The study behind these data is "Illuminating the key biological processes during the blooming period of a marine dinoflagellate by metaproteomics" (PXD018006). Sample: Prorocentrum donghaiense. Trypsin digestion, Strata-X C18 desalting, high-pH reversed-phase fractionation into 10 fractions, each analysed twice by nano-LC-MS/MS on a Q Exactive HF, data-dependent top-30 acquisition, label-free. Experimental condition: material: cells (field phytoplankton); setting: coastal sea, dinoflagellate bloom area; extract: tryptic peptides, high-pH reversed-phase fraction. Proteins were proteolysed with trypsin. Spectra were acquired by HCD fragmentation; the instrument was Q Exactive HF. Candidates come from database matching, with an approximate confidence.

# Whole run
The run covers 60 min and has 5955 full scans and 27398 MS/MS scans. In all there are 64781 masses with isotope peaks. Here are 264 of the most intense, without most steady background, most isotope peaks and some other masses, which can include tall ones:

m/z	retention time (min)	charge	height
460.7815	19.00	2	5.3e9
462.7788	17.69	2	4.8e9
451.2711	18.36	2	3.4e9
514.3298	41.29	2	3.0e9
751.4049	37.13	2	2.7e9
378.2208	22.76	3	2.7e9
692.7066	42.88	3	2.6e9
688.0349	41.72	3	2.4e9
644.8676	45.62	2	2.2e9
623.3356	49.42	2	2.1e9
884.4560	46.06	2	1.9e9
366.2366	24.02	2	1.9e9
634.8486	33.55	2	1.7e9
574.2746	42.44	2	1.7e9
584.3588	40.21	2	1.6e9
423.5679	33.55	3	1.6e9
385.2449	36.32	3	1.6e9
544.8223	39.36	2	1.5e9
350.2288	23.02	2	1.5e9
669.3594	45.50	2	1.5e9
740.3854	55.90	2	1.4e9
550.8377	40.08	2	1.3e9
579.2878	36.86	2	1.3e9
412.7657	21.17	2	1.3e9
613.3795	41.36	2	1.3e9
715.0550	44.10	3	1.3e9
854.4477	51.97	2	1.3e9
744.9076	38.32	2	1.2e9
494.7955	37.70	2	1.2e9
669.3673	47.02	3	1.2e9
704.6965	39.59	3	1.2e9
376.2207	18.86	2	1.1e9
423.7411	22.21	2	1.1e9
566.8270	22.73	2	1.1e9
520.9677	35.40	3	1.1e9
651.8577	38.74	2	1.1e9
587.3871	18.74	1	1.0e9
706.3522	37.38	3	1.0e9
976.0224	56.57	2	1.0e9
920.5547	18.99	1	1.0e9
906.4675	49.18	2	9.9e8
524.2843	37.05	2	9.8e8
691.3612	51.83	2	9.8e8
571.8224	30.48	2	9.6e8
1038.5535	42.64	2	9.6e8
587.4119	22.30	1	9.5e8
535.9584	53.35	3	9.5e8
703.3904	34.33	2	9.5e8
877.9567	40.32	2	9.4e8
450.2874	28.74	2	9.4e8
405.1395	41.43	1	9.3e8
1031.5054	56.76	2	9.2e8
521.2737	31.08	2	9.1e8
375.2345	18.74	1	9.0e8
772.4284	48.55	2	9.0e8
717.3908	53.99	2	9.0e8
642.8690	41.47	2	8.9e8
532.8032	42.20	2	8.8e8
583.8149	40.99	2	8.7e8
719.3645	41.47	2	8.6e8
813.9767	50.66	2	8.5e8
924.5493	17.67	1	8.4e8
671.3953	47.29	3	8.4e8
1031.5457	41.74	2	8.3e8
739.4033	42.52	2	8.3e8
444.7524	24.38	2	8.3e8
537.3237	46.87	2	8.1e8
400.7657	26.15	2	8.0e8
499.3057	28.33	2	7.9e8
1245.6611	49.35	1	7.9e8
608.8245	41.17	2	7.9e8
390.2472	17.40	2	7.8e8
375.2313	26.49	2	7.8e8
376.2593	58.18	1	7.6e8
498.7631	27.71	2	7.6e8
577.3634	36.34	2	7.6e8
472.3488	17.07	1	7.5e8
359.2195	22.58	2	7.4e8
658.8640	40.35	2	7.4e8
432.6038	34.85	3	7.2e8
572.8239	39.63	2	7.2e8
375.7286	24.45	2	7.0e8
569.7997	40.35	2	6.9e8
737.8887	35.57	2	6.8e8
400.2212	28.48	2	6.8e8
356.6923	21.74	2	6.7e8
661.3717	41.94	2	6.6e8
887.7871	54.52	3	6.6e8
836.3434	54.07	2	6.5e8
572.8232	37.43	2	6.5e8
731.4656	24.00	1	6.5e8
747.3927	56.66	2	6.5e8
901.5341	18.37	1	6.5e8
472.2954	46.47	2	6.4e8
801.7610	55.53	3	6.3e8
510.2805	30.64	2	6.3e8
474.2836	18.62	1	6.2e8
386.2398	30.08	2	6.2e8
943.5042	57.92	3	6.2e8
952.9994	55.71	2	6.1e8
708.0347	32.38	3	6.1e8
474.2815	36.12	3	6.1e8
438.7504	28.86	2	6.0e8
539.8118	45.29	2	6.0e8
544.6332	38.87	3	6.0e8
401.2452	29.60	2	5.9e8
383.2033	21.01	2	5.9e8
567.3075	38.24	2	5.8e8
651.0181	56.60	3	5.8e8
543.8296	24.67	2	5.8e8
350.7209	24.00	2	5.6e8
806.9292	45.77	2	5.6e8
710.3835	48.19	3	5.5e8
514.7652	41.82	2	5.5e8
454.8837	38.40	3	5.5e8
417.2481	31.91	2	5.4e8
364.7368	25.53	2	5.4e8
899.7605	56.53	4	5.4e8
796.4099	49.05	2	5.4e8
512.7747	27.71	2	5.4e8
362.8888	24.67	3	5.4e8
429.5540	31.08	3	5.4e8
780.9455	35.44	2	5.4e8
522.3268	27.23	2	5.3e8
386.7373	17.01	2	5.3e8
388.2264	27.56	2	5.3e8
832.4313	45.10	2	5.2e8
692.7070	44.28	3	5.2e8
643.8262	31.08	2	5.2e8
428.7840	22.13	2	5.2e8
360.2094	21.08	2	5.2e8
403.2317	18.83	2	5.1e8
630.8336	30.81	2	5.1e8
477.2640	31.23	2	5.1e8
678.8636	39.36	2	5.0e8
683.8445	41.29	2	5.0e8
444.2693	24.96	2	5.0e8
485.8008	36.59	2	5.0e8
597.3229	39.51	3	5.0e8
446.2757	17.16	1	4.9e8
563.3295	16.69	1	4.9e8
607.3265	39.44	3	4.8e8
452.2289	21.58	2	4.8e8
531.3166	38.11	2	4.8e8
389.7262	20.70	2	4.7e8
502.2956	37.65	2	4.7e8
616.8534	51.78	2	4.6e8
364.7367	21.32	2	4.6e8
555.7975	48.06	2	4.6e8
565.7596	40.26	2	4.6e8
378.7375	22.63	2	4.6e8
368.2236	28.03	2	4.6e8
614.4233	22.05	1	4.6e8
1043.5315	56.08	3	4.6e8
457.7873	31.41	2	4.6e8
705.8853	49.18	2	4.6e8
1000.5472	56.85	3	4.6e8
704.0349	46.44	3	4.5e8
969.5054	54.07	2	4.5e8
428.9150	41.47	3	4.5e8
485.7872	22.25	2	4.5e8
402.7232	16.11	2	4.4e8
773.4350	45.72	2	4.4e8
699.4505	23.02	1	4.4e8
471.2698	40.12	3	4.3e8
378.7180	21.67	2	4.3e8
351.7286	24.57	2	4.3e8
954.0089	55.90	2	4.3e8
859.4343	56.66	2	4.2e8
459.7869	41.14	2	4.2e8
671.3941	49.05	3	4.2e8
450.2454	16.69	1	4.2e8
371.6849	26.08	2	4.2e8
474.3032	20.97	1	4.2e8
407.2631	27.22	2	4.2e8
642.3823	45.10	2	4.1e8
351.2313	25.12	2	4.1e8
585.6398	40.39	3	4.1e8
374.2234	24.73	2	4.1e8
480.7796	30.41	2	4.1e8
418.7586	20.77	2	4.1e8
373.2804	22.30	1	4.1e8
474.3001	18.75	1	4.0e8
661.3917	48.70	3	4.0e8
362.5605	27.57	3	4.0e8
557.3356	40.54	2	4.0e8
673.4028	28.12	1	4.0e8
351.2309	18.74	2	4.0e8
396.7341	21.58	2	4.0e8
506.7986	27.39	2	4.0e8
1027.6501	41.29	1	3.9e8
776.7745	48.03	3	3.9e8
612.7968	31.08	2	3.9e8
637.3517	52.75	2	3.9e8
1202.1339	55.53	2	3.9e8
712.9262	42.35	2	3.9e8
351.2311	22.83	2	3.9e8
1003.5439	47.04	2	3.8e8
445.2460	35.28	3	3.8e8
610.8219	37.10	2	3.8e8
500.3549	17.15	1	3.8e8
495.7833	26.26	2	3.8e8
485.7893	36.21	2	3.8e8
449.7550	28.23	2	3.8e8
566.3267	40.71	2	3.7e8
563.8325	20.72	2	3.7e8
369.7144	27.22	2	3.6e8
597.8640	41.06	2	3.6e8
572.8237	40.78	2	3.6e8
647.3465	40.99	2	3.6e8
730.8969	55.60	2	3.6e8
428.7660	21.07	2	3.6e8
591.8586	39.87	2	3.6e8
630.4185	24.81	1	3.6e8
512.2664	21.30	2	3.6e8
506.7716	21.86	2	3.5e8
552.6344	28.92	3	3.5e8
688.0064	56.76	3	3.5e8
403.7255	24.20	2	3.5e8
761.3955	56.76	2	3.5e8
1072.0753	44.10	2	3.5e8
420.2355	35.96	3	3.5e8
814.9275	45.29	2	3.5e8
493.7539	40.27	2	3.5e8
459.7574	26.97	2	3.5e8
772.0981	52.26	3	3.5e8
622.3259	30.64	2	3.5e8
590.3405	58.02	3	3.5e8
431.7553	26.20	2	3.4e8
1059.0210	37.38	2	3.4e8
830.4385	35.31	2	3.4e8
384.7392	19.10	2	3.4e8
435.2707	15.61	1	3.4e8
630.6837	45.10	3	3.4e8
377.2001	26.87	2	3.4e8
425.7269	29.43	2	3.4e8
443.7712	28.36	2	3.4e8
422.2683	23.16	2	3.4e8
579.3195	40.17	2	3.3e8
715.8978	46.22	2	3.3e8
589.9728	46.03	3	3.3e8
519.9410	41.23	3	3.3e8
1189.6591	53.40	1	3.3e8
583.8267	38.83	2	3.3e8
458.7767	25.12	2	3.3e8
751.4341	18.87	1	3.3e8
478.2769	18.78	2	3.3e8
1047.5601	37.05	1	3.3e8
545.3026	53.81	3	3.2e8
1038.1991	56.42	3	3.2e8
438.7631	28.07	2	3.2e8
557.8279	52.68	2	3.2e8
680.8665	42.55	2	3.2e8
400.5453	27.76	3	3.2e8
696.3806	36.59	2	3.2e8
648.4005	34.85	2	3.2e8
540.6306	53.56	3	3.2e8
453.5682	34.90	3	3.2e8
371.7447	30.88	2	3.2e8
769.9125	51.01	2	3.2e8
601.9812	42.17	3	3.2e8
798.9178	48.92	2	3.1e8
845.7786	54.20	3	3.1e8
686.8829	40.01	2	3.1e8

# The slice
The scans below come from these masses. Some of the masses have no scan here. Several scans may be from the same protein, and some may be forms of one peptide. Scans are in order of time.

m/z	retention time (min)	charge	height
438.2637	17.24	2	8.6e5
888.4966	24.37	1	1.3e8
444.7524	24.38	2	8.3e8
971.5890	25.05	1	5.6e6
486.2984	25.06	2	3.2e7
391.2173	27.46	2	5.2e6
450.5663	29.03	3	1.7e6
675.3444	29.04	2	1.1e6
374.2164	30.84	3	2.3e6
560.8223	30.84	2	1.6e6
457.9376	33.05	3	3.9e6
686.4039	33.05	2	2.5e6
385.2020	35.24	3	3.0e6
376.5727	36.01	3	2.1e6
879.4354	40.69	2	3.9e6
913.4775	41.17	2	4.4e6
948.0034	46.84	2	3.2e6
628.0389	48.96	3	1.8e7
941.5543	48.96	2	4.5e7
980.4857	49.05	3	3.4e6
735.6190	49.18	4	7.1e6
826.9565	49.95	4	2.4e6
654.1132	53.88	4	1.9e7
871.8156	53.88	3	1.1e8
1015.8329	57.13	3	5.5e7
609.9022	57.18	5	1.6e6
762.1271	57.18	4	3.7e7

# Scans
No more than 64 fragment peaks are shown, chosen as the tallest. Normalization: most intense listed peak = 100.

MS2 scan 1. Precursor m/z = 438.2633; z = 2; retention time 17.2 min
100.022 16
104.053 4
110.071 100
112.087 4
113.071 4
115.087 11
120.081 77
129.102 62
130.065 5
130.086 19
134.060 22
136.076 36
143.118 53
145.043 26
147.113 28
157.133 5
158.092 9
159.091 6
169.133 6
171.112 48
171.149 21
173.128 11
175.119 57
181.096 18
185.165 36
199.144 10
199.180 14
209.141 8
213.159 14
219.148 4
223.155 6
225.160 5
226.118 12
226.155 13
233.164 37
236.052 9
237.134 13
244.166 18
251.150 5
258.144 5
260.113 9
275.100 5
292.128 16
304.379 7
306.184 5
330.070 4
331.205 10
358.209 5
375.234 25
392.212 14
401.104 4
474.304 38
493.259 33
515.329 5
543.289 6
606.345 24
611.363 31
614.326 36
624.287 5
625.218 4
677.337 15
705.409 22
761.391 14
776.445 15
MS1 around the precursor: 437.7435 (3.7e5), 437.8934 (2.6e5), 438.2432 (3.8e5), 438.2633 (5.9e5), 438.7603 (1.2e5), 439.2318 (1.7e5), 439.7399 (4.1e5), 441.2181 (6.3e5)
ID: VAVITGSTK
How sure: 99%
Competing matches: -
Source protein: Protochlorophyllide reductase (PCOR1329_LOCUS4308, A0ABN9PRD0, Prorocentrum cordatum)
Fragment annotation: 129.102 y1-H2O; 130.086 y1-NH3; 143.118 a2; 147.113 y1; 171.112 b2; 392.212 y4; 493.259 y5; 606.345 y6; 705.409 y7; 776.445 y8

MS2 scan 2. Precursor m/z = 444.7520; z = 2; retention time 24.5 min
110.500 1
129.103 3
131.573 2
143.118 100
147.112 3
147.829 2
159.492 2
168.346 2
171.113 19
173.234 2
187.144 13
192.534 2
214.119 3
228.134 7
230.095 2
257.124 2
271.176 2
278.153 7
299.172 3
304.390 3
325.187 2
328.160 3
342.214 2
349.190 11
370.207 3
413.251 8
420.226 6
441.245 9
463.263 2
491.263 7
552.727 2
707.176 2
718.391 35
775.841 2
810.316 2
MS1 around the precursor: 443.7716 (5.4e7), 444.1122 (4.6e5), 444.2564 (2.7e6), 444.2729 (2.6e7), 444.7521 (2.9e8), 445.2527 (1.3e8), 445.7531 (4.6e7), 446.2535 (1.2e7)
ID: AVGGIAAAMK
How sure: 99%
Competing matches: -
Source protein: Uncharacterized protein (PCOR1329_LOCUS84267, A0ABN9YE47, Prorocentrum cordatum)
Fragment annotation: 129.103 y1-H2O; 143.118 a2; 147.112 y1; 171.113 b2; 214.119 int. VGG; 228.134 b3; 278.153 y2; 299.172 int. GGIA; 349.190 y3; 420.226 y4; 491.263 y5; 718.391 y8

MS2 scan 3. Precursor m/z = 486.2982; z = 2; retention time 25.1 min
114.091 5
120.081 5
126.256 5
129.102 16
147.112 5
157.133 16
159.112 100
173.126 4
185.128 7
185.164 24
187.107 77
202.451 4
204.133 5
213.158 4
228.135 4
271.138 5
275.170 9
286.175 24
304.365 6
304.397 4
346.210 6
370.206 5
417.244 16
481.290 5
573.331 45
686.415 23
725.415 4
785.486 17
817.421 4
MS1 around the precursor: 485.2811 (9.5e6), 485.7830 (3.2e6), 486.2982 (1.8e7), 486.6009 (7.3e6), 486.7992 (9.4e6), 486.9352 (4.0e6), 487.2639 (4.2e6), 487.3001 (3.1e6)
ID: SVVIGVAAAGK
How sure: 99%
Competing matches: -
Source protein: S-(hydroxymethyl)glutathione dehydrogenase (PCOR1329_LOCUS23848, A0ABN9RUG4, Prorocentrum cordatum)
Fragment annotation: 129.102 y1-H2O; 147.112 y1; 159.112 a2; 185.164 int. VI-CO; 187.107 b2; 204.133 y2; 213.158 int. VI; 228.135 int. GVA; 271.138 int. AAAG; 275.170 y3; 286.175 b3; 346.210 y4; 417.244 y5; 573.331 y7; 686.415 y8; 785.486 y9

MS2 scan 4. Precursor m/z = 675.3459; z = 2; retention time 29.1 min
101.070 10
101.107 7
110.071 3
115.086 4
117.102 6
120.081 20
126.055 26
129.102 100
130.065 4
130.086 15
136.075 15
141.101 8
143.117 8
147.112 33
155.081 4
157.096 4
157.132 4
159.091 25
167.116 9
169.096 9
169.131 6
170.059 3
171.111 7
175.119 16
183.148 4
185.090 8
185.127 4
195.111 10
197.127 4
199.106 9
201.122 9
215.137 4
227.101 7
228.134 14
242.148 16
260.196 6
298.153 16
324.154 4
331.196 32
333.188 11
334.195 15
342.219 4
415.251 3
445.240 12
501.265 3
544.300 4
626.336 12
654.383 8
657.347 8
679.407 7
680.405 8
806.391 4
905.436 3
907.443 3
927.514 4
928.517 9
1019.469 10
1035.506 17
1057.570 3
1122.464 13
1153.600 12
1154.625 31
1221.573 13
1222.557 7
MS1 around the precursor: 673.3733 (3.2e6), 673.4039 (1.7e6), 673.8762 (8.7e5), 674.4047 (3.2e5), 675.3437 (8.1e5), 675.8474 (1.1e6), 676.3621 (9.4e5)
ID: KWGATDFVNPSK
How sure: 99%
Competing matches: -
Source protein: S-(hydroxymethyl)glutathione dehydrogenase (PCOR1329_LOCUS23848, A0ABN9RUG4, Prorocentrum cordatum)
Fragment annotation: 101.107 a1; 120.081 imm(F); 129.102 y1-H2O; 130.086 y1-NH3; 147.112 y1; 159.091 imm(W); 298.153 b2-NH3; 331.196 y3; 445.240 y4; 544.300 y5; 806.391 b7; 905.436 b8; 907.443 y8; 1035.506 y10; 1221.573 y11

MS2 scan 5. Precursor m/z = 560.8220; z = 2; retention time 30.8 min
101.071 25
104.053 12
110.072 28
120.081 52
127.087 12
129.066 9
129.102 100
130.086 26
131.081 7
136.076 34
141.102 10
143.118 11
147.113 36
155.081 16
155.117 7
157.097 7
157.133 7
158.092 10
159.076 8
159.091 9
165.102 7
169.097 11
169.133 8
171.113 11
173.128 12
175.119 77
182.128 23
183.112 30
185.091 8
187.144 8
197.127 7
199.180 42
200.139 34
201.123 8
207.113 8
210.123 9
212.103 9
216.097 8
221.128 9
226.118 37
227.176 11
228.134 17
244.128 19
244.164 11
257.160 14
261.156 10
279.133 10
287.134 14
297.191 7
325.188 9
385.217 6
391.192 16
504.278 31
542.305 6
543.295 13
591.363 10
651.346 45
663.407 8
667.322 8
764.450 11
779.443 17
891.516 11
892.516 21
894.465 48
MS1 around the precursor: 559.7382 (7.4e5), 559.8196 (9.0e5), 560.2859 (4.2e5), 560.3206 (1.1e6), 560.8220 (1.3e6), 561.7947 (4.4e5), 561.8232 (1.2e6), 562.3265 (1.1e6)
ID: LLDKFISER
How sure: 99%
Competing matches: -
Source protein: Uncharacterized protein (PCOR1329_LOCUS67893, A0ABN9WJ75, Prorocentrum cordatum)
Fragment annotation: 120.081 imm(F); 158.092 y1-NH3; 175.119 y1; 199.180 a2; 227.176 b2; 244.128 y4-NH3^2; 287.134 y2-NH3; 391.192 y3; 504.278 y4; 651.346 y5; 779.443 y6; 894.465 y7

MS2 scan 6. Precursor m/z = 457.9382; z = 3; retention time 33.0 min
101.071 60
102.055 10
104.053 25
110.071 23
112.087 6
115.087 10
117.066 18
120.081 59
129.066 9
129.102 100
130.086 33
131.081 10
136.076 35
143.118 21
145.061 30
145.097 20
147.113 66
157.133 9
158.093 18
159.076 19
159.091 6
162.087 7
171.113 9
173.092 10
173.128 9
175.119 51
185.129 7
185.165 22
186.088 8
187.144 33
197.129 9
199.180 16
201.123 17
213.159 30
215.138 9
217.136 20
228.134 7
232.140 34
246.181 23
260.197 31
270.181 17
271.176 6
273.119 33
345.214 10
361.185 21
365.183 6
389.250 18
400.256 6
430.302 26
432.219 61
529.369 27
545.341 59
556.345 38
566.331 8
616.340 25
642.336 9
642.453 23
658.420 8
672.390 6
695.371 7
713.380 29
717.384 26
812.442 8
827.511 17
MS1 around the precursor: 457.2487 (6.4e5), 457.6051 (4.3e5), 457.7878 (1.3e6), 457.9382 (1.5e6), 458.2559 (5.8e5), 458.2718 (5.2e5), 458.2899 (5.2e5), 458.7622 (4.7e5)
ID: KGASLVVTAIAEGR
How sure: 99%
Competing matches: -
Source protein: Glutamate synthase (NADPH) (PCOR1329_LOCUS71976, A0ABN9WZH1, Prorocentrum cordatum)
Fragment annotation: 102.055 imm(E); 112.087 imm(R-NH3); 120.081 b3-H2O^2; 158.093 y1-NH3; 175.119 y1; 232.140 y2; 361.185 y3; 432.219 y4; 556.345 b6; 616.340 y6; 717.384 y7

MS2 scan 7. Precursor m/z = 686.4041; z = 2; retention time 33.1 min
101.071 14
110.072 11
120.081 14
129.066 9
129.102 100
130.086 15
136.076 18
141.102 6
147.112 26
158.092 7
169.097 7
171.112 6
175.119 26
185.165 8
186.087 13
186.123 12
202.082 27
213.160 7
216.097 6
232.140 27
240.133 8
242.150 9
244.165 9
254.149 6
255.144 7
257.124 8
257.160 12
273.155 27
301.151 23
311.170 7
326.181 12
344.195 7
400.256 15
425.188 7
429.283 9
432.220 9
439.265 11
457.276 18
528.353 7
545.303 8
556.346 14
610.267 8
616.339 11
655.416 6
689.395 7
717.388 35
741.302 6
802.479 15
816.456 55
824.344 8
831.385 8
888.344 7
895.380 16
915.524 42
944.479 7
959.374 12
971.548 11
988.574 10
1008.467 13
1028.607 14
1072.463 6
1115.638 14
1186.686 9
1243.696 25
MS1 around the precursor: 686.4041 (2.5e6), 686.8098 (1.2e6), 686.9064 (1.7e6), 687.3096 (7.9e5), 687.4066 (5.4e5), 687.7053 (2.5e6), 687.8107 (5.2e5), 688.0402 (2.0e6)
Same neutral mass as scan 6, at another charge and at about the same time. Shared peaks include scan 6's b6, y1, y2, y4, y6 and y7.
ID: KGASLVVTAIAEGR
How sure: 99%
Competing matches: -
Source protein: Glutamate synthase (NADPH) (PCOR1329_LOCUS71976, A0ABN9WZH1, Prorocentrum cordatum)
Fragment annotation: 101.071 int. GA-CO; 129.066 int. GA; 158.092 y1-NH3; 169.097 b2-NH3; 175.119 y1; 185.165 int. LV-CO; 186.123 b2; 213.160 int. LV; 216.097 int. GAS; 232.140 y2; 240.133 b3-NH3; 257.160 b3; 326.181 b4-H2O; 344.195 b4; 429.283 a5; 432.220 y4; 439.265 b5-H2O; 457.276 b5; 528.353 a6; 545.303 y5; 556.346 b6; 616.339 y6; 655.416 b7; 717.388 y7; 816.456 y8; 915.524 y9; 1028.607 y10; 1115.638 y11; 1186.686 y12; 1243.696 y13

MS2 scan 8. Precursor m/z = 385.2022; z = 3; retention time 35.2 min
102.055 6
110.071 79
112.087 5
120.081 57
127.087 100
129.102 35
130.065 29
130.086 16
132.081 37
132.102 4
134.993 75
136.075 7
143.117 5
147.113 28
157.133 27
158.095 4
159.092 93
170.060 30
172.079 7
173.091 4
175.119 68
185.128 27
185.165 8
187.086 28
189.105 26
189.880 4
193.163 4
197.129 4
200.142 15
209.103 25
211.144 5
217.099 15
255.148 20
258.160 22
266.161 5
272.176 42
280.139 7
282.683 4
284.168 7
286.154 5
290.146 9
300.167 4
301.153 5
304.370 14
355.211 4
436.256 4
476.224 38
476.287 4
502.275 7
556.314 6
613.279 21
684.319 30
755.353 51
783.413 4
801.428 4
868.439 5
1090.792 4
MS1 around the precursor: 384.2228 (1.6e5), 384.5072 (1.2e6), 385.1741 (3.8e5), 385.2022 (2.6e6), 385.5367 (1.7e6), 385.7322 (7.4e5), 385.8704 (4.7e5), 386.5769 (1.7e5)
ID: VWLAAHWDR
How sure: 98%
Competing matches: -
Source protein: Rad21/Rec8-like protein N-terminal domain-containing protein (PCOR1329_LOCUS79459, A0ABN9XSU0, Prorocentrum cordatum)
Fragment annotation: 110.071 imm(H); 112.087 imm(R-NH3); 158.095 y1-NH3; 159.092 imm(W); 175.119 y1; 258.160 a2; 280.139 int. AAH; 286.154 b2; 290.146 y2; 476.224 y3; 613.279 y4; 684.319 y5; 755.353 y6; 868.439 y7

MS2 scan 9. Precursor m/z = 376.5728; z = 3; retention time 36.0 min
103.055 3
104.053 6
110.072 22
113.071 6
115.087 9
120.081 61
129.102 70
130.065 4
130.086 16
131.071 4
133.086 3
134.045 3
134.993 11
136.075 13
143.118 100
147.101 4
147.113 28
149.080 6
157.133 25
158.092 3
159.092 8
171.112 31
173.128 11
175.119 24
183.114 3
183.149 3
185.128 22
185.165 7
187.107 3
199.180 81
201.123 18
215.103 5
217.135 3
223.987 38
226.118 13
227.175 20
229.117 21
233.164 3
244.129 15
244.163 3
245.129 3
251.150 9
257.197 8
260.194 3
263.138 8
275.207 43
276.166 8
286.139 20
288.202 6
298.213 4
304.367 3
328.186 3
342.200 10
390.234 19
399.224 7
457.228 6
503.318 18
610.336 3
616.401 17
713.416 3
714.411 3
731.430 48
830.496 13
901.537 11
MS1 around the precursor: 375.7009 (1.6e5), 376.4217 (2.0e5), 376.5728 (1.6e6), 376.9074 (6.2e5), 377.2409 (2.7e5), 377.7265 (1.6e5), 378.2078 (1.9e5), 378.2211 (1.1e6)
ID: IIAVDLLDKK
How sure: 99%
Competing matches: -
Source protein: S-(hydroxymethyl)glutathione dehydrogenase (PCOR1329_LOCUS23848, A0ABN9RUG4, Prorocentrum cordatum)
Fragment annotation: 129.102 y1-H2O; 130.086 y1-NH3; 147.113 y1; 187.107 y3-NH3^2; 199.180 a2; 227.175 b2; 257.197 y2-H2O; 275.207 y2; 286.139 int. AVD; 298.213 b3; 328.186 int. VDL; 342.200 int. DLL; 390.234 y3; 399.224 int. IAVD; 457.228 int. DLLD; 503.318 y4; 616.401 y5; 713.416 y6-H2O; 731.430 y6; 830.496 y7; 901.537 y8

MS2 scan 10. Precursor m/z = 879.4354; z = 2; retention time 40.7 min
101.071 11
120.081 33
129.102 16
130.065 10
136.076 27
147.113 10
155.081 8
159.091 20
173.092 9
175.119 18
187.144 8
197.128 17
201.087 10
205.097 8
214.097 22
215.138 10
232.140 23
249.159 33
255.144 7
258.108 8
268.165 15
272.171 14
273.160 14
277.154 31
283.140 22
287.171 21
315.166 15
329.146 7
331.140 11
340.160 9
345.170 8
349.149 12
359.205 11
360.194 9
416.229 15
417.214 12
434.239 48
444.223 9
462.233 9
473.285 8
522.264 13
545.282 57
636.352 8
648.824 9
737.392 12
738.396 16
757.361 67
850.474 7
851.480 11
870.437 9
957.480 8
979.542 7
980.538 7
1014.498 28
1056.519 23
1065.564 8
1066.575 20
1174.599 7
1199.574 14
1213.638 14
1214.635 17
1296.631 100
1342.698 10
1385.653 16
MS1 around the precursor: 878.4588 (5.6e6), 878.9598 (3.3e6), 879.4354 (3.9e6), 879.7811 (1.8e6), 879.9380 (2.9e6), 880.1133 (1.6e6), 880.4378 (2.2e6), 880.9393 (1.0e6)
ID: FGSGLPGQGSIPDWSPR
How sure: 99%
Competing matches: -
Source protein: Sulfatase N-terminal domain-containing protein (PCOR1329_LOCUS7943, A0ABN9Q1M4, Prorocentrum cordatum)
Fragment annotation: 101.071 imm(Q); 120.081 imm(F); 155.081 int. PG; 159.091 imm(W); 175.119 y1; 205.097 b2; 255.144 y2-NH3; 268.165 int. GLP; 272.171 y2; 283.140 int. PGQ; 315.166 int. GSGL; 331.140 b4-H2O; 340.160 int. PGQG; 349.149 b4; 359.205 y3; 434.239 a5; 444.223 b5-H2O; 462.233 b5; 545.282 y4; 648.824 y12^2; 757.361 y6; 870.437 y7; 957.480 y8; 1014.498 y9; 1199.574 y11; 1296.631 y12

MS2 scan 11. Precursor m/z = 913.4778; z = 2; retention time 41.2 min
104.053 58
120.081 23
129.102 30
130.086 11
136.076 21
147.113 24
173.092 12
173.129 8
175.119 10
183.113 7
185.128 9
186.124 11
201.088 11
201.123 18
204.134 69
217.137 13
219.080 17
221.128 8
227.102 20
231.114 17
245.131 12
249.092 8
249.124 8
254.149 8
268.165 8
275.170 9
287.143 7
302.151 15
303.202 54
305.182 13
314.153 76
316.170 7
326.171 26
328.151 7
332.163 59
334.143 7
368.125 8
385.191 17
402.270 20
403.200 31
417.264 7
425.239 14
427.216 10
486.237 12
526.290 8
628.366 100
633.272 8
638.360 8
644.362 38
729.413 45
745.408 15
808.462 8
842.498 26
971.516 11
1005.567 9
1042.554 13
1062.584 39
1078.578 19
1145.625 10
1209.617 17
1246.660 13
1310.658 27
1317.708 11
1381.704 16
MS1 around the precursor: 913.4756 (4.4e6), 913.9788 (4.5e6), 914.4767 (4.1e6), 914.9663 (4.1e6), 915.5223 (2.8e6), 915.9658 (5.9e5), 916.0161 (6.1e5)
ID: ISMLATM[Oxidation]GYITPEVVGK
How sure: 75%
Competing matches: -
Fragment annotation: 104.053 imm(M); 129.102 y1-H2O; 130.086 y1-NH3; 136.076 imm(Y); 147.113 y1; 173.092 int. AT; 173.129 a2; 183.113 b2-H2O; 185.128 int. LA; 186.124 y2-H2O; 201.123 b2; 204.134 y2; 217.137 int. ML-CO; 219.080 int. SM; 227.102 int. PE; 245.131 int. ML; 249.092 int. TM[Oxidation]; 303.202 y3; 314.153 b3-H2O; 316.170 int. MLA; 326.171 int. PEV; 328.151 int. TPE; 332.163 b3; 368.125 int. M[Oxidation]GY; 402.270 y4; 403.200 int. SMLA; 425.239 int. PEVV; 427.216 int. TPEV; 628.366 y6; 729.413 y7; 842.498 y8; 1005.567 y9; 1062.584 y10; 1145.625 y11-CH4SO; 1209.617 y11; 1246.660 y12-CH4SO; 1310.658 y12; 1317.708 y13-CH4SO; 1381.704 y13

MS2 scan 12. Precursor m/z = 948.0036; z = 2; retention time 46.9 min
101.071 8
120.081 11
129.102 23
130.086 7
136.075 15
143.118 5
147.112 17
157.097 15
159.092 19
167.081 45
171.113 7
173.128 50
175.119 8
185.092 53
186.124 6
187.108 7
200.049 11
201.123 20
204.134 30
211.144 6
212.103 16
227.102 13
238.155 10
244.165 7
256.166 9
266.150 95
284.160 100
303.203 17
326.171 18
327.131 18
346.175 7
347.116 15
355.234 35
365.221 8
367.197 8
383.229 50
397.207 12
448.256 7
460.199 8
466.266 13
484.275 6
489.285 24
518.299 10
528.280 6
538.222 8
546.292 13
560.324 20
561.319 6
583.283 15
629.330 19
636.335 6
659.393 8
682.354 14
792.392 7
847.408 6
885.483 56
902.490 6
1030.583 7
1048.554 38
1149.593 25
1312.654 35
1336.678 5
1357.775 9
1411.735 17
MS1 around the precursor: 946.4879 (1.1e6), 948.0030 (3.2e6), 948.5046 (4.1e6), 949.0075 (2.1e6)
ID: TVPSVVYTYPEVAWVGK
How sure: 99%
Competing matches: -
Source protein: a variant or close relative of Dihydrolipoyl dehydrogenase (PCOR1329_LOCUS24523, A0ABN9RX77, Prorocentrum cordatum)
Fragment annotation: 129.102 y1-H2O; 130.086 y1-NH3; 136.075 imm(Y); 147.112 y1; 159.092 imm(W); 173.128 a2; 186.124 y2-H2O; 187.108 y2-NH3; 201.123 b2; 204.134 y2; 266.150 int. VPS-H2O; 284.160 int. VPS; 303.203 y3; 326.171 int. PEV; 367.197 b4-H2O; 383.229 int. VPSV; 397.207 int. PEVA; 466.266 b5-H2O; 484.275 b5; 489.285 y4; 546.292 int. PSVVY; 560.324 y5; 659.393 y6; 682.354 int. PEVAWV; 885.483 y8; 1048.554 y9; 1149.593 y10; 1312.654 y11; 1411.735 y12

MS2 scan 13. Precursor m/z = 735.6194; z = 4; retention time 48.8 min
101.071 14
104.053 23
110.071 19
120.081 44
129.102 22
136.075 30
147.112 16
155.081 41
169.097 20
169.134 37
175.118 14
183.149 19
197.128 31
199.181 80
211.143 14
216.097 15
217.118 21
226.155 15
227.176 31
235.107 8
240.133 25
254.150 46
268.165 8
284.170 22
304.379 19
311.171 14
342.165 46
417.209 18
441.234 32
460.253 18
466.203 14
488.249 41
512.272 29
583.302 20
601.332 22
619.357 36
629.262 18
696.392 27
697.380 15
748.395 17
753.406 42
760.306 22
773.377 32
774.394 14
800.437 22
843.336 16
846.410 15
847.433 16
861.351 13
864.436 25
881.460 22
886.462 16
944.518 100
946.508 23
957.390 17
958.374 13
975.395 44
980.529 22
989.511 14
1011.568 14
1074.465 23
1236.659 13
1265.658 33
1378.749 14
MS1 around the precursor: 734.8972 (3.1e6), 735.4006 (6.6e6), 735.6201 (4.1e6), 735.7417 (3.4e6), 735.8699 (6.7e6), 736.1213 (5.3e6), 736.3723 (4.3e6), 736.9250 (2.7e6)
ID: VDHNYMTNVPGVYAIGDIVQGPMLAHK
How sure: 99%
Competing matches: -
Source protein: Dihydrolipoyl dehydrogenase (PCOR1329_LOCUS24523, A0ABN9RX77, Prorocentrum cordatum)
Fragment annotation: 101.071 imm(Q); 104.053 imm(M); 110.071 imm(H); 129.102 y1-H2O; 136.075 imm(Y); 147.112 y1; 254.150 int. VPG; 284.170 y2; 311.171 int. NVP; 417.209 int. PGVY; 441.234 y8^2; 460.253 y13^3; 466.203 b4; 488.249 int. PGVYA; 601.332 int. PGVYAI; 629.262 b5; 753.406 y7; 760.306 b6; 843.336 b7-H2O; 861.351 b7; 864.436 y8-NH3; 881.460 y8; 957.390 b8-H2O; 958.374 b8-NH3; 975.395 b8; 980.529 y9; 1074.465 b9; 1265.658 y12; 1378.749 y13

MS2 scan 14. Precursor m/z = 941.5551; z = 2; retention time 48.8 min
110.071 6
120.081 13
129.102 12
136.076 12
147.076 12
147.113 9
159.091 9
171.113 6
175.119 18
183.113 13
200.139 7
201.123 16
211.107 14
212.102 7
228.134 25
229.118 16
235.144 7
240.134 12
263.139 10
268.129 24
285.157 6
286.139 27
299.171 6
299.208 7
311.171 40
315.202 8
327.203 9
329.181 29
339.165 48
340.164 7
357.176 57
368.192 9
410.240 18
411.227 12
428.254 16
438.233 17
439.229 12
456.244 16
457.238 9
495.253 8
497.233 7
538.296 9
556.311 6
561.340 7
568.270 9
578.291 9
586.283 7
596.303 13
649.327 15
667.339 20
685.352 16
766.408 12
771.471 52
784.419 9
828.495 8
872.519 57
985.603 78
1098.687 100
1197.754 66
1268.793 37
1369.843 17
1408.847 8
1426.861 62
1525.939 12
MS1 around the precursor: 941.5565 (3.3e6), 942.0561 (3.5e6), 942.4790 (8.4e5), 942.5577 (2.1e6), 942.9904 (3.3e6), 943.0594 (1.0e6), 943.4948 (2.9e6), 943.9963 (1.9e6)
ID: EVGAVGTAVIITPIATITR
How sure: 99%
Competing matches: -
Source protein: Branched-chain-amino-acid transaminase (PCOR1329_LOCUS11656, A0ABN9QG74, Prorocentrum cordatum)
Fragment annotation: 171.113 int. AV; 175.119 y1; 201.123 a2; 211.107 b2-H2O; 228.134 int. VGA; 229.118 b2; 268.129 b3-H2O; 285.157 int. GAVG; 286.139 b3; 327.203 int. VGAV; 329.181 a4; 339.165 b4-H2O; 357.176 b4; 438.233 b5-H2O; 456.244 b5; 495.253 b6-H2O; 561.340 y5; 596.303 b7-H2O; 667.339 b8-H2O; 685.352 b8; 766.408 b9-H2O; 771.471 y7; 784.419 b9; 872.519 y8; 985.603 y9; 1098.687 y10; 1197.754 y11; 1268.793 y12; 1369.843 y13; 1408.847 y14-H2O; 1426.861 y14; 1525.939 y15

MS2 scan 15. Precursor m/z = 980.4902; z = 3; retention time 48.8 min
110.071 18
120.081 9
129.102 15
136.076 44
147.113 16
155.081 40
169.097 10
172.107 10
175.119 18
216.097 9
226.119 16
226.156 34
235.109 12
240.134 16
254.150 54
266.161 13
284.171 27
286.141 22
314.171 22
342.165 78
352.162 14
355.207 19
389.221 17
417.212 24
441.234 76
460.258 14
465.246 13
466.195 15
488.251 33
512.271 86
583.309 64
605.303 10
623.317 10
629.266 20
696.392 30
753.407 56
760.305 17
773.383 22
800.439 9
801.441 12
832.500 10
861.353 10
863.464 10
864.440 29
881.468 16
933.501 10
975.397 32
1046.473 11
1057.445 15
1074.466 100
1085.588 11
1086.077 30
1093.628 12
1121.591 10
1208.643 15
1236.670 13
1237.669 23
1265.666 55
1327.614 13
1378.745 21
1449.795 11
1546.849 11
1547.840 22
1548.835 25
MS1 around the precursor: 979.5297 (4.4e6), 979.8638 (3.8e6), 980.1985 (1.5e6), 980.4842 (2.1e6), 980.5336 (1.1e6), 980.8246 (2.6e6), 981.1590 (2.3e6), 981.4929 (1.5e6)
The same neutral mass as scan 13, at another charge and at about the same time. The peaks in common include that scan's b9, y1, y2, y7, y8, y8^2, y12 and y13.
ID: VDHNYMTNVPGVYAIGDIVQGPMLAHK
How sure: 99%
Competing matches: -
Source protein: Dihydrolipoyl dehydrogenase (PCOR1329_LOCUS24523, A0ABN9RX77, Prorocentrum cordatum)
Fragment annotation: 110.071 imm(H); 129.102 y1-H2O; 136.076 imm(Y); 147.113 y1; 155.081 int. PG; 216.097 int. TN; 235.109 int. YA; 254.150 int. VPG; 266.161 y2-H2O; 284.171 y2; 286.141 int. IGD; 352.162 b3; 355.207 y3; 417.212 int. PGVY; 441.234 y8^2; 488.251 int. PGVYA; 629.266 b5; 696.392 y6; 753.407 y7; 760.305 b6; 861.353 b7; 864.440 y8-NH3; 881.468 y8; 933.501 y18^2; 975.397 b8; 1046.473 a9; 1057.445 b9-NH3; 1074.466 b9; 1093.628 y10; 1208.643 y11; 1265.666 y12; 1327.614 b12; 1378.745 y13; 1449.795 y14

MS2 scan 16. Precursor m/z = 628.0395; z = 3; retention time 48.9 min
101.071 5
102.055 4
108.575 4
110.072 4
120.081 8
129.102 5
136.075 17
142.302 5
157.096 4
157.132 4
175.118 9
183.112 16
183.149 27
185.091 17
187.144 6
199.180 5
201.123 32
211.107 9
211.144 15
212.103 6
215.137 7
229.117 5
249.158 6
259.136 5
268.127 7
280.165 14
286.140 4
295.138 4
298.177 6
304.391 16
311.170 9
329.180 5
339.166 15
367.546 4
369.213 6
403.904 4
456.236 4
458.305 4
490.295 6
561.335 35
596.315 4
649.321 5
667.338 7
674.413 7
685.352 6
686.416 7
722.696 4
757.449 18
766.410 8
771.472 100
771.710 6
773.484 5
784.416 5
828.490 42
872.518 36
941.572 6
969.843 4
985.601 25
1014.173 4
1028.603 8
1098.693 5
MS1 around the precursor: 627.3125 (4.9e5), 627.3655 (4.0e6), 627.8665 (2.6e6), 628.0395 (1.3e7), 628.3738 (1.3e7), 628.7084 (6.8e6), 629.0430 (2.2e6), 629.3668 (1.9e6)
Same neutral mass as scan 14, at another charge and at about the same time. The peaks in common include that scan's b8, b9, y1, y5, y7, y8, y9 and y10.
ID: EVGAVGTAVIITPIATITR
How sure: 99%
Competing matches: -
Source protein: Branched-chain-amino-acid transaminase (PCOR1329_LOCUS11656, A0ABN9QG74, Prorocentrum cordatum)
Fragment annotation: 102.055 a1; 129.102 int. VG-CO; 157.096 int. VG; 175.118 y1; 183.149 int. PI-CO; 187.144 int. IT-CO; 201.123 a2; 211.107 b2-H2O; 211.144 int. PI; 215.137 int. IT; 229.117 b2; 259.136 y2-NH3; 268.127 b3-H2O; 286.140 b3; 329.180 int. AVGT; 339.166 b4-H2O; 456.236 b5; 490.295 y4; 561.335 y5; 667.338 b8-H2O; 674.413 y6; 685.352 b8; 766.410 b9-H2O; 771.472 y7; 784.416 b9; 872.518 y8; 985.601 y9; 1098.693 y10

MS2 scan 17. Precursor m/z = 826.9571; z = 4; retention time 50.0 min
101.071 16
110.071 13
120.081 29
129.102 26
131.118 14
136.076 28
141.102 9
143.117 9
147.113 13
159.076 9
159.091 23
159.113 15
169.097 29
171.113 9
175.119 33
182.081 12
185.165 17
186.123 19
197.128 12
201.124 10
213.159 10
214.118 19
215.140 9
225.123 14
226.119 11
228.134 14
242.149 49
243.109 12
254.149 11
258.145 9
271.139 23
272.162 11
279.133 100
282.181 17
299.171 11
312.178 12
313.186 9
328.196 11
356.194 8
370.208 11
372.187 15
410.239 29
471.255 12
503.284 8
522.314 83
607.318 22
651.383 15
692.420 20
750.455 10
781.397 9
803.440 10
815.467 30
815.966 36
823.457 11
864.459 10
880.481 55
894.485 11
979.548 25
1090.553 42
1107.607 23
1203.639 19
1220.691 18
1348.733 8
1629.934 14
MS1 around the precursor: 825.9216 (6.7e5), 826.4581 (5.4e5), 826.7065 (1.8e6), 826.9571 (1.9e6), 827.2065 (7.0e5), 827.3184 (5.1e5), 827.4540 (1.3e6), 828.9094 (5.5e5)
ID: LQVEHPVTEGITGVNVPALQLQVGMGIPLHR isolated at M+2
How sure: 90%
Competing matches: LQVEHPVTEGITGVN[Deamidated]VPALQLQVGMGIPLHR isolated at M+1 - 10%
Source protein: Acetyl-CoA carboxylase (PCOR1329_LOCUS72362, A0ABN9X0Q4, Prorocentrum cordatum)
Fragment annotation (top candidate): 101.071 imm(Q); 110.071 imm(H); 141.102 int. PA-CO; 143.117 int. GI-CO; 159.076 int. TG; 169.097 int. PA; 171.113 int. GI; 175.119 y1; 186.123 int. VN-CO; 197.128 int. PV; 201.124 int. VT; 214.118 int. VN; 215.140 int. IT; 225.123 b2-NH3; 228.134 int. QV; 242.149 b2; 254.149 int. GIT-H2O; 258.145 int. TGV; 271.139 int. GVN; 272.162 int. GIT; 282.181 int. PAL; 312.178 y2; 313.186 int. VNV; 370.208 int. QLQ; 372.187 int. TGVN; 410.239 int. VNVP; 522.314 y4; 607.318 b5; 651.383 int. PALQLQ; 692.420 y6; 803.440 b7; 815.467 y15^2; 815.966 y15^2 iso1; 823.457 y7; 880.481 y8; 979.548 y9; 1090.553 b10; 1107.607 y10; 1203.639 b11; 1220.691 y11; 1629.934 y15

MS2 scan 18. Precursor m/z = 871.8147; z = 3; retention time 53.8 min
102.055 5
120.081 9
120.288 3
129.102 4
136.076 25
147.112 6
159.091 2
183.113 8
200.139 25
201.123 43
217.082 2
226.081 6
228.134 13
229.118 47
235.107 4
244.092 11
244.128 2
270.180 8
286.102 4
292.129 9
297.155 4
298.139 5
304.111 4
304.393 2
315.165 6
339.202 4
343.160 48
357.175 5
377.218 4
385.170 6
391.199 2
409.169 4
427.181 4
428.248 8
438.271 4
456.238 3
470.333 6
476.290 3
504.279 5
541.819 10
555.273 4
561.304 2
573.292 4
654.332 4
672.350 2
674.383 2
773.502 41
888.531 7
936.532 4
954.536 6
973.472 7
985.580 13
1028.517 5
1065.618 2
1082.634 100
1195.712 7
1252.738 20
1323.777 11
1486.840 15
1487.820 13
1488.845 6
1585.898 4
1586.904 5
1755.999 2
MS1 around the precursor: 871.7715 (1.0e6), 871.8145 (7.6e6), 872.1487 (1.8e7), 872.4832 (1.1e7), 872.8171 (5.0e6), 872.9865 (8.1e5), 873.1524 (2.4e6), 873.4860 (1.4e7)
ID: no confident match

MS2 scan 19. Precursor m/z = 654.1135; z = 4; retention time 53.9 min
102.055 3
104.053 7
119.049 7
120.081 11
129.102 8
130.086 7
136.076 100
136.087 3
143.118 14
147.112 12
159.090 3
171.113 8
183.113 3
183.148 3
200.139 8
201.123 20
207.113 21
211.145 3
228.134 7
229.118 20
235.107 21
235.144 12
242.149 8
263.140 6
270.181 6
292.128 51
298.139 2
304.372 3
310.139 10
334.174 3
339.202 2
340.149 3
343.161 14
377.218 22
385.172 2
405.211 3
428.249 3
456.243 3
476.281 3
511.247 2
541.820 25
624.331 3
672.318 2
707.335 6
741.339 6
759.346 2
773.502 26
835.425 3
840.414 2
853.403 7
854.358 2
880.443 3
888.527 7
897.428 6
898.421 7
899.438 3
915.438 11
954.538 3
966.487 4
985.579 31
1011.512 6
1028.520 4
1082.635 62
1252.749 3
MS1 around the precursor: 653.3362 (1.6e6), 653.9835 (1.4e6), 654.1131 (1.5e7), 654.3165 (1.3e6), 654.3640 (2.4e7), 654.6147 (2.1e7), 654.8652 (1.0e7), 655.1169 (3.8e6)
ID: no peptide assigned

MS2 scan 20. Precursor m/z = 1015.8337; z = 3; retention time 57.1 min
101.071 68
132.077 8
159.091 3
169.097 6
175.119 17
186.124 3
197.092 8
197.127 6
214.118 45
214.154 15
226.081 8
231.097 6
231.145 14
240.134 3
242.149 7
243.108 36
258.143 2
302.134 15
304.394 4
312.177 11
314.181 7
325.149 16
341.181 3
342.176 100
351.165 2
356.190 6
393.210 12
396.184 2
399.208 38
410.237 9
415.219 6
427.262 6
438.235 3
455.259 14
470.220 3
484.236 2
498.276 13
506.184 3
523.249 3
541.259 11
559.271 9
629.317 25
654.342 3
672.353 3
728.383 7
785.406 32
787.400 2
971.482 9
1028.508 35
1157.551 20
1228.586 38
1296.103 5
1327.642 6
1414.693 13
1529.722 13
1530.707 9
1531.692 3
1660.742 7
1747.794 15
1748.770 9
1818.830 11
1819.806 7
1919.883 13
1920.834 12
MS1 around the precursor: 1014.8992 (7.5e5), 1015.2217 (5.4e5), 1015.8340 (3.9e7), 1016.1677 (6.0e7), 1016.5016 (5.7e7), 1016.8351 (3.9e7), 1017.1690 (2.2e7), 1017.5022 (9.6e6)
ID: VNQIGSITEAITASMDSVAEGWGVMVSHR
How sure: 99%
Competing matches: -
Source protein: phosphopyruvate hydratase (PCOR1329_LOCUS25893, A0ABN9S2A9, Prorocentrum cordatum)
Fragment annotation: 101.071 imm(Q); 159.091 imm(W); 175.119 y1; 186.124 a2; 197.092 b2-NH3; 214.118 b2; 214.154 int. QI-CO; 231.097 int. TE; 240.134 int. IGS-H2O; 242.149 int. QI; 243.108 int. NQ; 258.143 int. IGS; 302.134 int. TEA; 312.177 y2; 314.181 a3; 325.149 b3-NH3; 342.176 b3; 356.190 int. NQI; 393.210 y7^2; 399.208 y3; 415.219 int. ITEA; 427.262 a4; 438.235 b4-NH3; 455.259 b4; 498.276 y4; 629.317 y5; 728.383 y6; 785.406 y7; 971.482 y8; 1028.508 y9; 1157.551 y10; 1228.586 y11; 1296.103 y25^2; 1327.642 y12; 1414.693 y13; 1529.722 y14; 1660.742 y15; 1747.794 y16; 1818.830 y17; 1919.883 y18

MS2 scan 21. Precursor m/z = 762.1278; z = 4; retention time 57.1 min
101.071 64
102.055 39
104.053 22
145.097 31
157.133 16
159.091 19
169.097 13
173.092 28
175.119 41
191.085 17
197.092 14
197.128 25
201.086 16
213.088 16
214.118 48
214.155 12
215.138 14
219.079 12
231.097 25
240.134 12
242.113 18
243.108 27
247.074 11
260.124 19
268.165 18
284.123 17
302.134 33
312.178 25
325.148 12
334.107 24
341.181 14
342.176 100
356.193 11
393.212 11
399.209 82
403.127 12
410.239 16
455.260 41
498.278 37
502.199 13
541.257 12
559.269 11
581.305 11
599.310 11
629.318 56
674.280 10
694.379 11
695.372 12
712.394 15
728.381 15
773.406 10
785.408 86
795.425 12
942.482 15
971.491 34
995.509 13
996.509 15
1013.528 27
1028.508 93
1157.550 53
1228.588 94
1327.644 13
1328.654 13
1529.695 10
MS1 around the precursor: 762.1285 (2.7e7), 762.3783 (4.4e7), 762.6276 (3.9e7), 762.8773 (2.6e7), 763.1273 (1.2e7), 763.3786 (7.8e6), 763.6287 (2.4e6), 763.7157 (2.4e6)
The same neutral mass as scan 20, at another charge and at about the same time. Shared peaks include scan 20's y5, y6, y7, y8, y9, y10, y11 and y12.
ID: VNQIGSITEAITASMDSVAEGWGVMVSHR
How sure: 99%
Competing matches: -
Source protein: phosphopyruvate hydratase (PCOR1329_LOCUS25893, A0ABN9S2A9, Prorocentrum cordatum)
Fragment annotation: 101.071 imm(Q); 102.055 imm(E); 104.053 imm(M); 145.097 int. TA-CO; 159.091 imm(W); 173.092 int. TA; 175.119 y1; 191.085 int. SM-CO; 197.092 b2-NH3; 197.128 int. IT-H2O; 201.086 int. EA; 213.088 int. TE-H2O; 214.118 b2; 215.138 int. IT; 219.079 int. SM; 231.097 int. TE; 242.113 int. TAS-H2O; 243.108 int. NQ; 247.074 int. MD; 260.124 int. TAS; 284.123 int. TEA-H2O; 302.134 int. TEA; 312.178 y2; 325.148 b3-NH3; 334.107 int. SMD; 342.176 b3; 356.193 int. NQI; 399.209 y3; 455.260 b4; 498.278 y4; 581.305 b6-H2O; 599.310 b6; 629.318 y5; 695.372 b7-NH3; 712.394 b7; 728.381 y6; 785.408 y7; 942.482 b9; 971.491 y8; 995.509 b10-H2O; 996.509 b10-H2O iso1; 1013.528 b10; 1028.508 y9; 1157.550 y10; 1228.588 y11; 1327.644 y12; 1328.654 y12 iso1

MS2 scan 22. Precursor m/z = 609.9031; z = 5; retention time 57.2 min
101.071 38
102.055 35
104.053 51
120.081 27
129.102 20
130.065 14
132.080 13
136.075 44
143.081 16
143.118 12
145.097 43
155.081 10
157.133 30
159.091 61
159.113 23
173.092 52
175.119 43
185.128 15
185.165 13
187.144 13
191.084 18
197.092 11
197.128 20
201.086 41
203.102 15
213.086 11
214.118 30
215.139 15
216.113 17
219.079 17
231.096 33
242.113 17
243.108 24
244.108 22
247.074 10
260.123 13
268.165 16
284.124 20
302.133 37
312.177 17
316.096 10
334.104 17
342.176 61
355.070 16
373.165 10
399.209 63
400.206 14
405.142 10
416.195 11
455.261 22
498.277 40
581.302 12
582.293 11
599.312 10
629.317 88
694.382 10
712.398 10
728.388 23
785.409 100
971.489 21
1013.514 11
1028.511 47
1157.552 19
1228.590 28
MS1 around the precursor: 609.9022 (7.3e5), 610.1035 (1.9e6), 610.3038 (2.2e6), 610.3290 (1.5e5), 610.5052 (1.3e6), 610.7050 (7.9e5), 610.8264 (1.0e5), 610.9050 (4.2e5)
Same neutral mass as scan 20, in a different charge state and at about the same time. The peaks in common include that scan's y4, y5, y6, y7, y8, y9, y10 and y11.
ID: VNQIGSITEAITASMDSVAEGWGVMVSHR
How sure: 99%
Competing matches: -
Source protein: phosphopyruvate hydratase (PCOR1329_LOCUS25893, A0ABN9S2A9, Prorocentrum cordatum)
Fragment annotation: 101.071 imm(Q); 102.055 imm(E); 104.053 imm(M); 145.097 int. TA-CO; 155.081 int. TA-H2O; 157.133 int. AI-CO; 159.091 imm(W); 173.092 int. TA; 175.119 y1; 185.128 int. AI; 187.144 int. IT-CO; 191.084 int. SM-CO; 197.092 b2-NH3; 197.128 int. IT-H2O; 201.086 int. EA; 203.102 int. TE-CO; 213.086 int. TE-H2O; 214.118 b2; 215.139 int. IT; 216.113 int. GW-CO; 219.079 int. SM; 231.096 int. TE; 242.113 int. TAS-H2O; 243.108 int. NQ; 244.108 int. GW; 247.074 int. MD; 260.123 int. TAS; 284.124 int. TEA-H2O; 302.133 int. TEA; 312.177 y2; 316.096 int. SMD-H2O; 334.104 int. SMD; 342.176 b3; 399.209 y3; 405.142 int. ASMD; 455.261 b4; 498.277 y4; 581.302 b6-H2O; 582.293 b6-NH3; 599.312 b6; 629.317 y5; 694.382 b7-H2O; 712.398 b7; 728.388 y6; 785.409 y7; 971.489 y8; 1013.514 b10; 1028.511 y9; 1157.552 y10; 1228.590 y11

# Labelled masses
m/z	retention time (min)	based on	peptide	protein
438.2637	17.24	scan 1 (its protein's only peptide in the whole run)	VAVITGSTK	Protochlorophyllide reductase (A0ABN9PRD0) (rests on one peptide)
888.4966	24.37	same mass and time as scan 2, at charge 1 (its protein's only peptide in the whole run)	AVGGIAAAMK	Uncharacterized protein (A0ABN9YE47) (rests on one peptide)
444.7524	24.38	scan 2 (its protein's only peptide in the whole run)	AVGGIAAAMK	Uncharacterized protein (A0ABN9YE47) (rests on one peptide)
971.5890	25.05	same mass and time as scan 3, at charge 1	SVVIGVAAAGK	S-(hydroxymethyl)glutathione dehydrogenase (A0ABN9RUG4)
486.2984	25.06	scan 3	SVVIGVAAAGK	S-(hydroxymethyl)glutathione dehydrogenase (A0ABN9RUG4)
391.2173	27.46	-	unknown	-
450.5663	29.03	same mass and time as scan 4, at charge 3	KWGATDFVNPSK	S-(hydroxymethyl)glutathione dehydrogenase (A0ABN9RUG4)
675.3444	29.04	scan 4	KWGATDFVNPSK	S-(hydroxymethyl)glutathione dehydrogenase (A0ABN9RUG4)
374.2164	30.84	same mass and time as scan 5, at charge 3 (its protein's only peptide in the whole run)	LLDKFISER	Uncharacterized protein (A0ABN9WJ75) (rests on one peptide)
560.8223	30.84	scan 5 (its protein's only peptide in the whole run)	LLDKFISER	Uncharacterized protein (A0ABN9WJ75) (rests on one peptide)
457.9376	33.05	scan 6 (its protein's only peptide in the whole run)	KGASLVVTAIAEGR	Glutamate synthase (NADPH) (A0ABN9WZH1) (rests on one peptide)
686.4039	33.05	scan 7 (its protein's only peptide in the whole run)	KGASLVVTAIAEGR	Glutamate synthase (NADPH) (A0ABN9WZH1) (rests on one peptide)
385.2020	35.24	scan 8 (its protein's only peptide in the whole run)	VWLAAHWDR	Rad21/Rec8-like protein N-terminal domain-containing protein (A0ABN9XSU0) (rests on one peptide)
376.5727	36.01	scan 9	IIAVDLLDKK	S-(hydroxymethyl)glutathione dehydrogenase (A0ABN9RUG4)
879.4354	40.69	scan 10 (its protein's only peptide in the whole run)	FGSGLPGQGSIPDWSPR	Sulfatase N-terminal domain-containing protein (A0ABN9Q1M4) (rests on one peptide)
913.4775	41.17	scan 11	ISMLATM[Oxidation]GYITPEVVGK (uncertain)	-
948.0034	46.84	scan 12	TVPSVVYTYPEVAWVGK	a variant or close relative of Dihydrolipoyl dehydrogenase (A0ABN9RX77)
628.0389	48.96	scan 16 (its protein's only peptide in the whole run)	EVGAVGTAVIITPIATITR	Branched-chain-amino-acid transaminase (A0ABN9QG74) (rests on one peptide)
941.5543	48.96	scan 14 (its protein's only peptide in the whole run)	EVGAVGTAVIITPIATITR	Branched-chain-amino-acid transaminase (A0ABN9QG74) (rests on one peptide)
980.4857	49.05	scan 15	VDHNYMTNVPGVYAIGDIVQGPMLAHK	Dihydrolipoyl dehydrogenase (A0ABN9RX77)
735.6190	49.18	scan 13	VDHNYMTNVPGVYAIGDIVQGPMLAHK	Dihydrolipoyl dehydrogenase (A0ABN9RX77)
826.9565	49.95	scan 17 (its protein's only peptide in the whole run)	LQVEHPVTEGITGVNVPALQLQVGMGIPLHR isolated at M+2	Acetyl-CoA carboxylase (A0ABN9X0Q4) (rests on one peptide)
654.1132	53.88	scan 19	unknown	-
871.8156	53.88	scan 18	unknown	-
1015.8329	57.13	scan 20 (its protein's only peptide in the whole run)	VNQIGSITEAITASMDSVAEGWGVMVSHR	phosphopyruvate hydratase (A0ABN9S2A9) (rests on one peptide)
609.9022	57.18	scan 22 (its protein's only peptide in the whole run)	VNQIGSITEAITASMDSVAEGWGVMVSHR	phosphopyruvate hydratase (A0ABN9S2A9) (rests on one peptide)
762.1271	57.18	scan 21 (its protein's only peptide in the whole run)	VNQIGSITEAITASMDSVAEGWGVMVSHR	phosphopyruvate hydratase (A0ABN9S2A9) (rests on one peptide)

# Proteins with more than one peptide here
- Scans 3, 4 and 9: 3 peptides of S-(hydroxymethyl)glutathione dehydrogenase (PCOR1329_LOCUS23848, A0ABN9RUG4, Prorocentrum cordatum). These scans cover residues 257-266, 272-283 and 327-337 of its 412 residues.
- Scans 12, 13 and 15: 2 peptides of Dihydrolipoyl dehydrogenase (PCOR1329_LOCUS24523, A0ABN9RX77, Prorocentrum cordatum) or of its close relatives.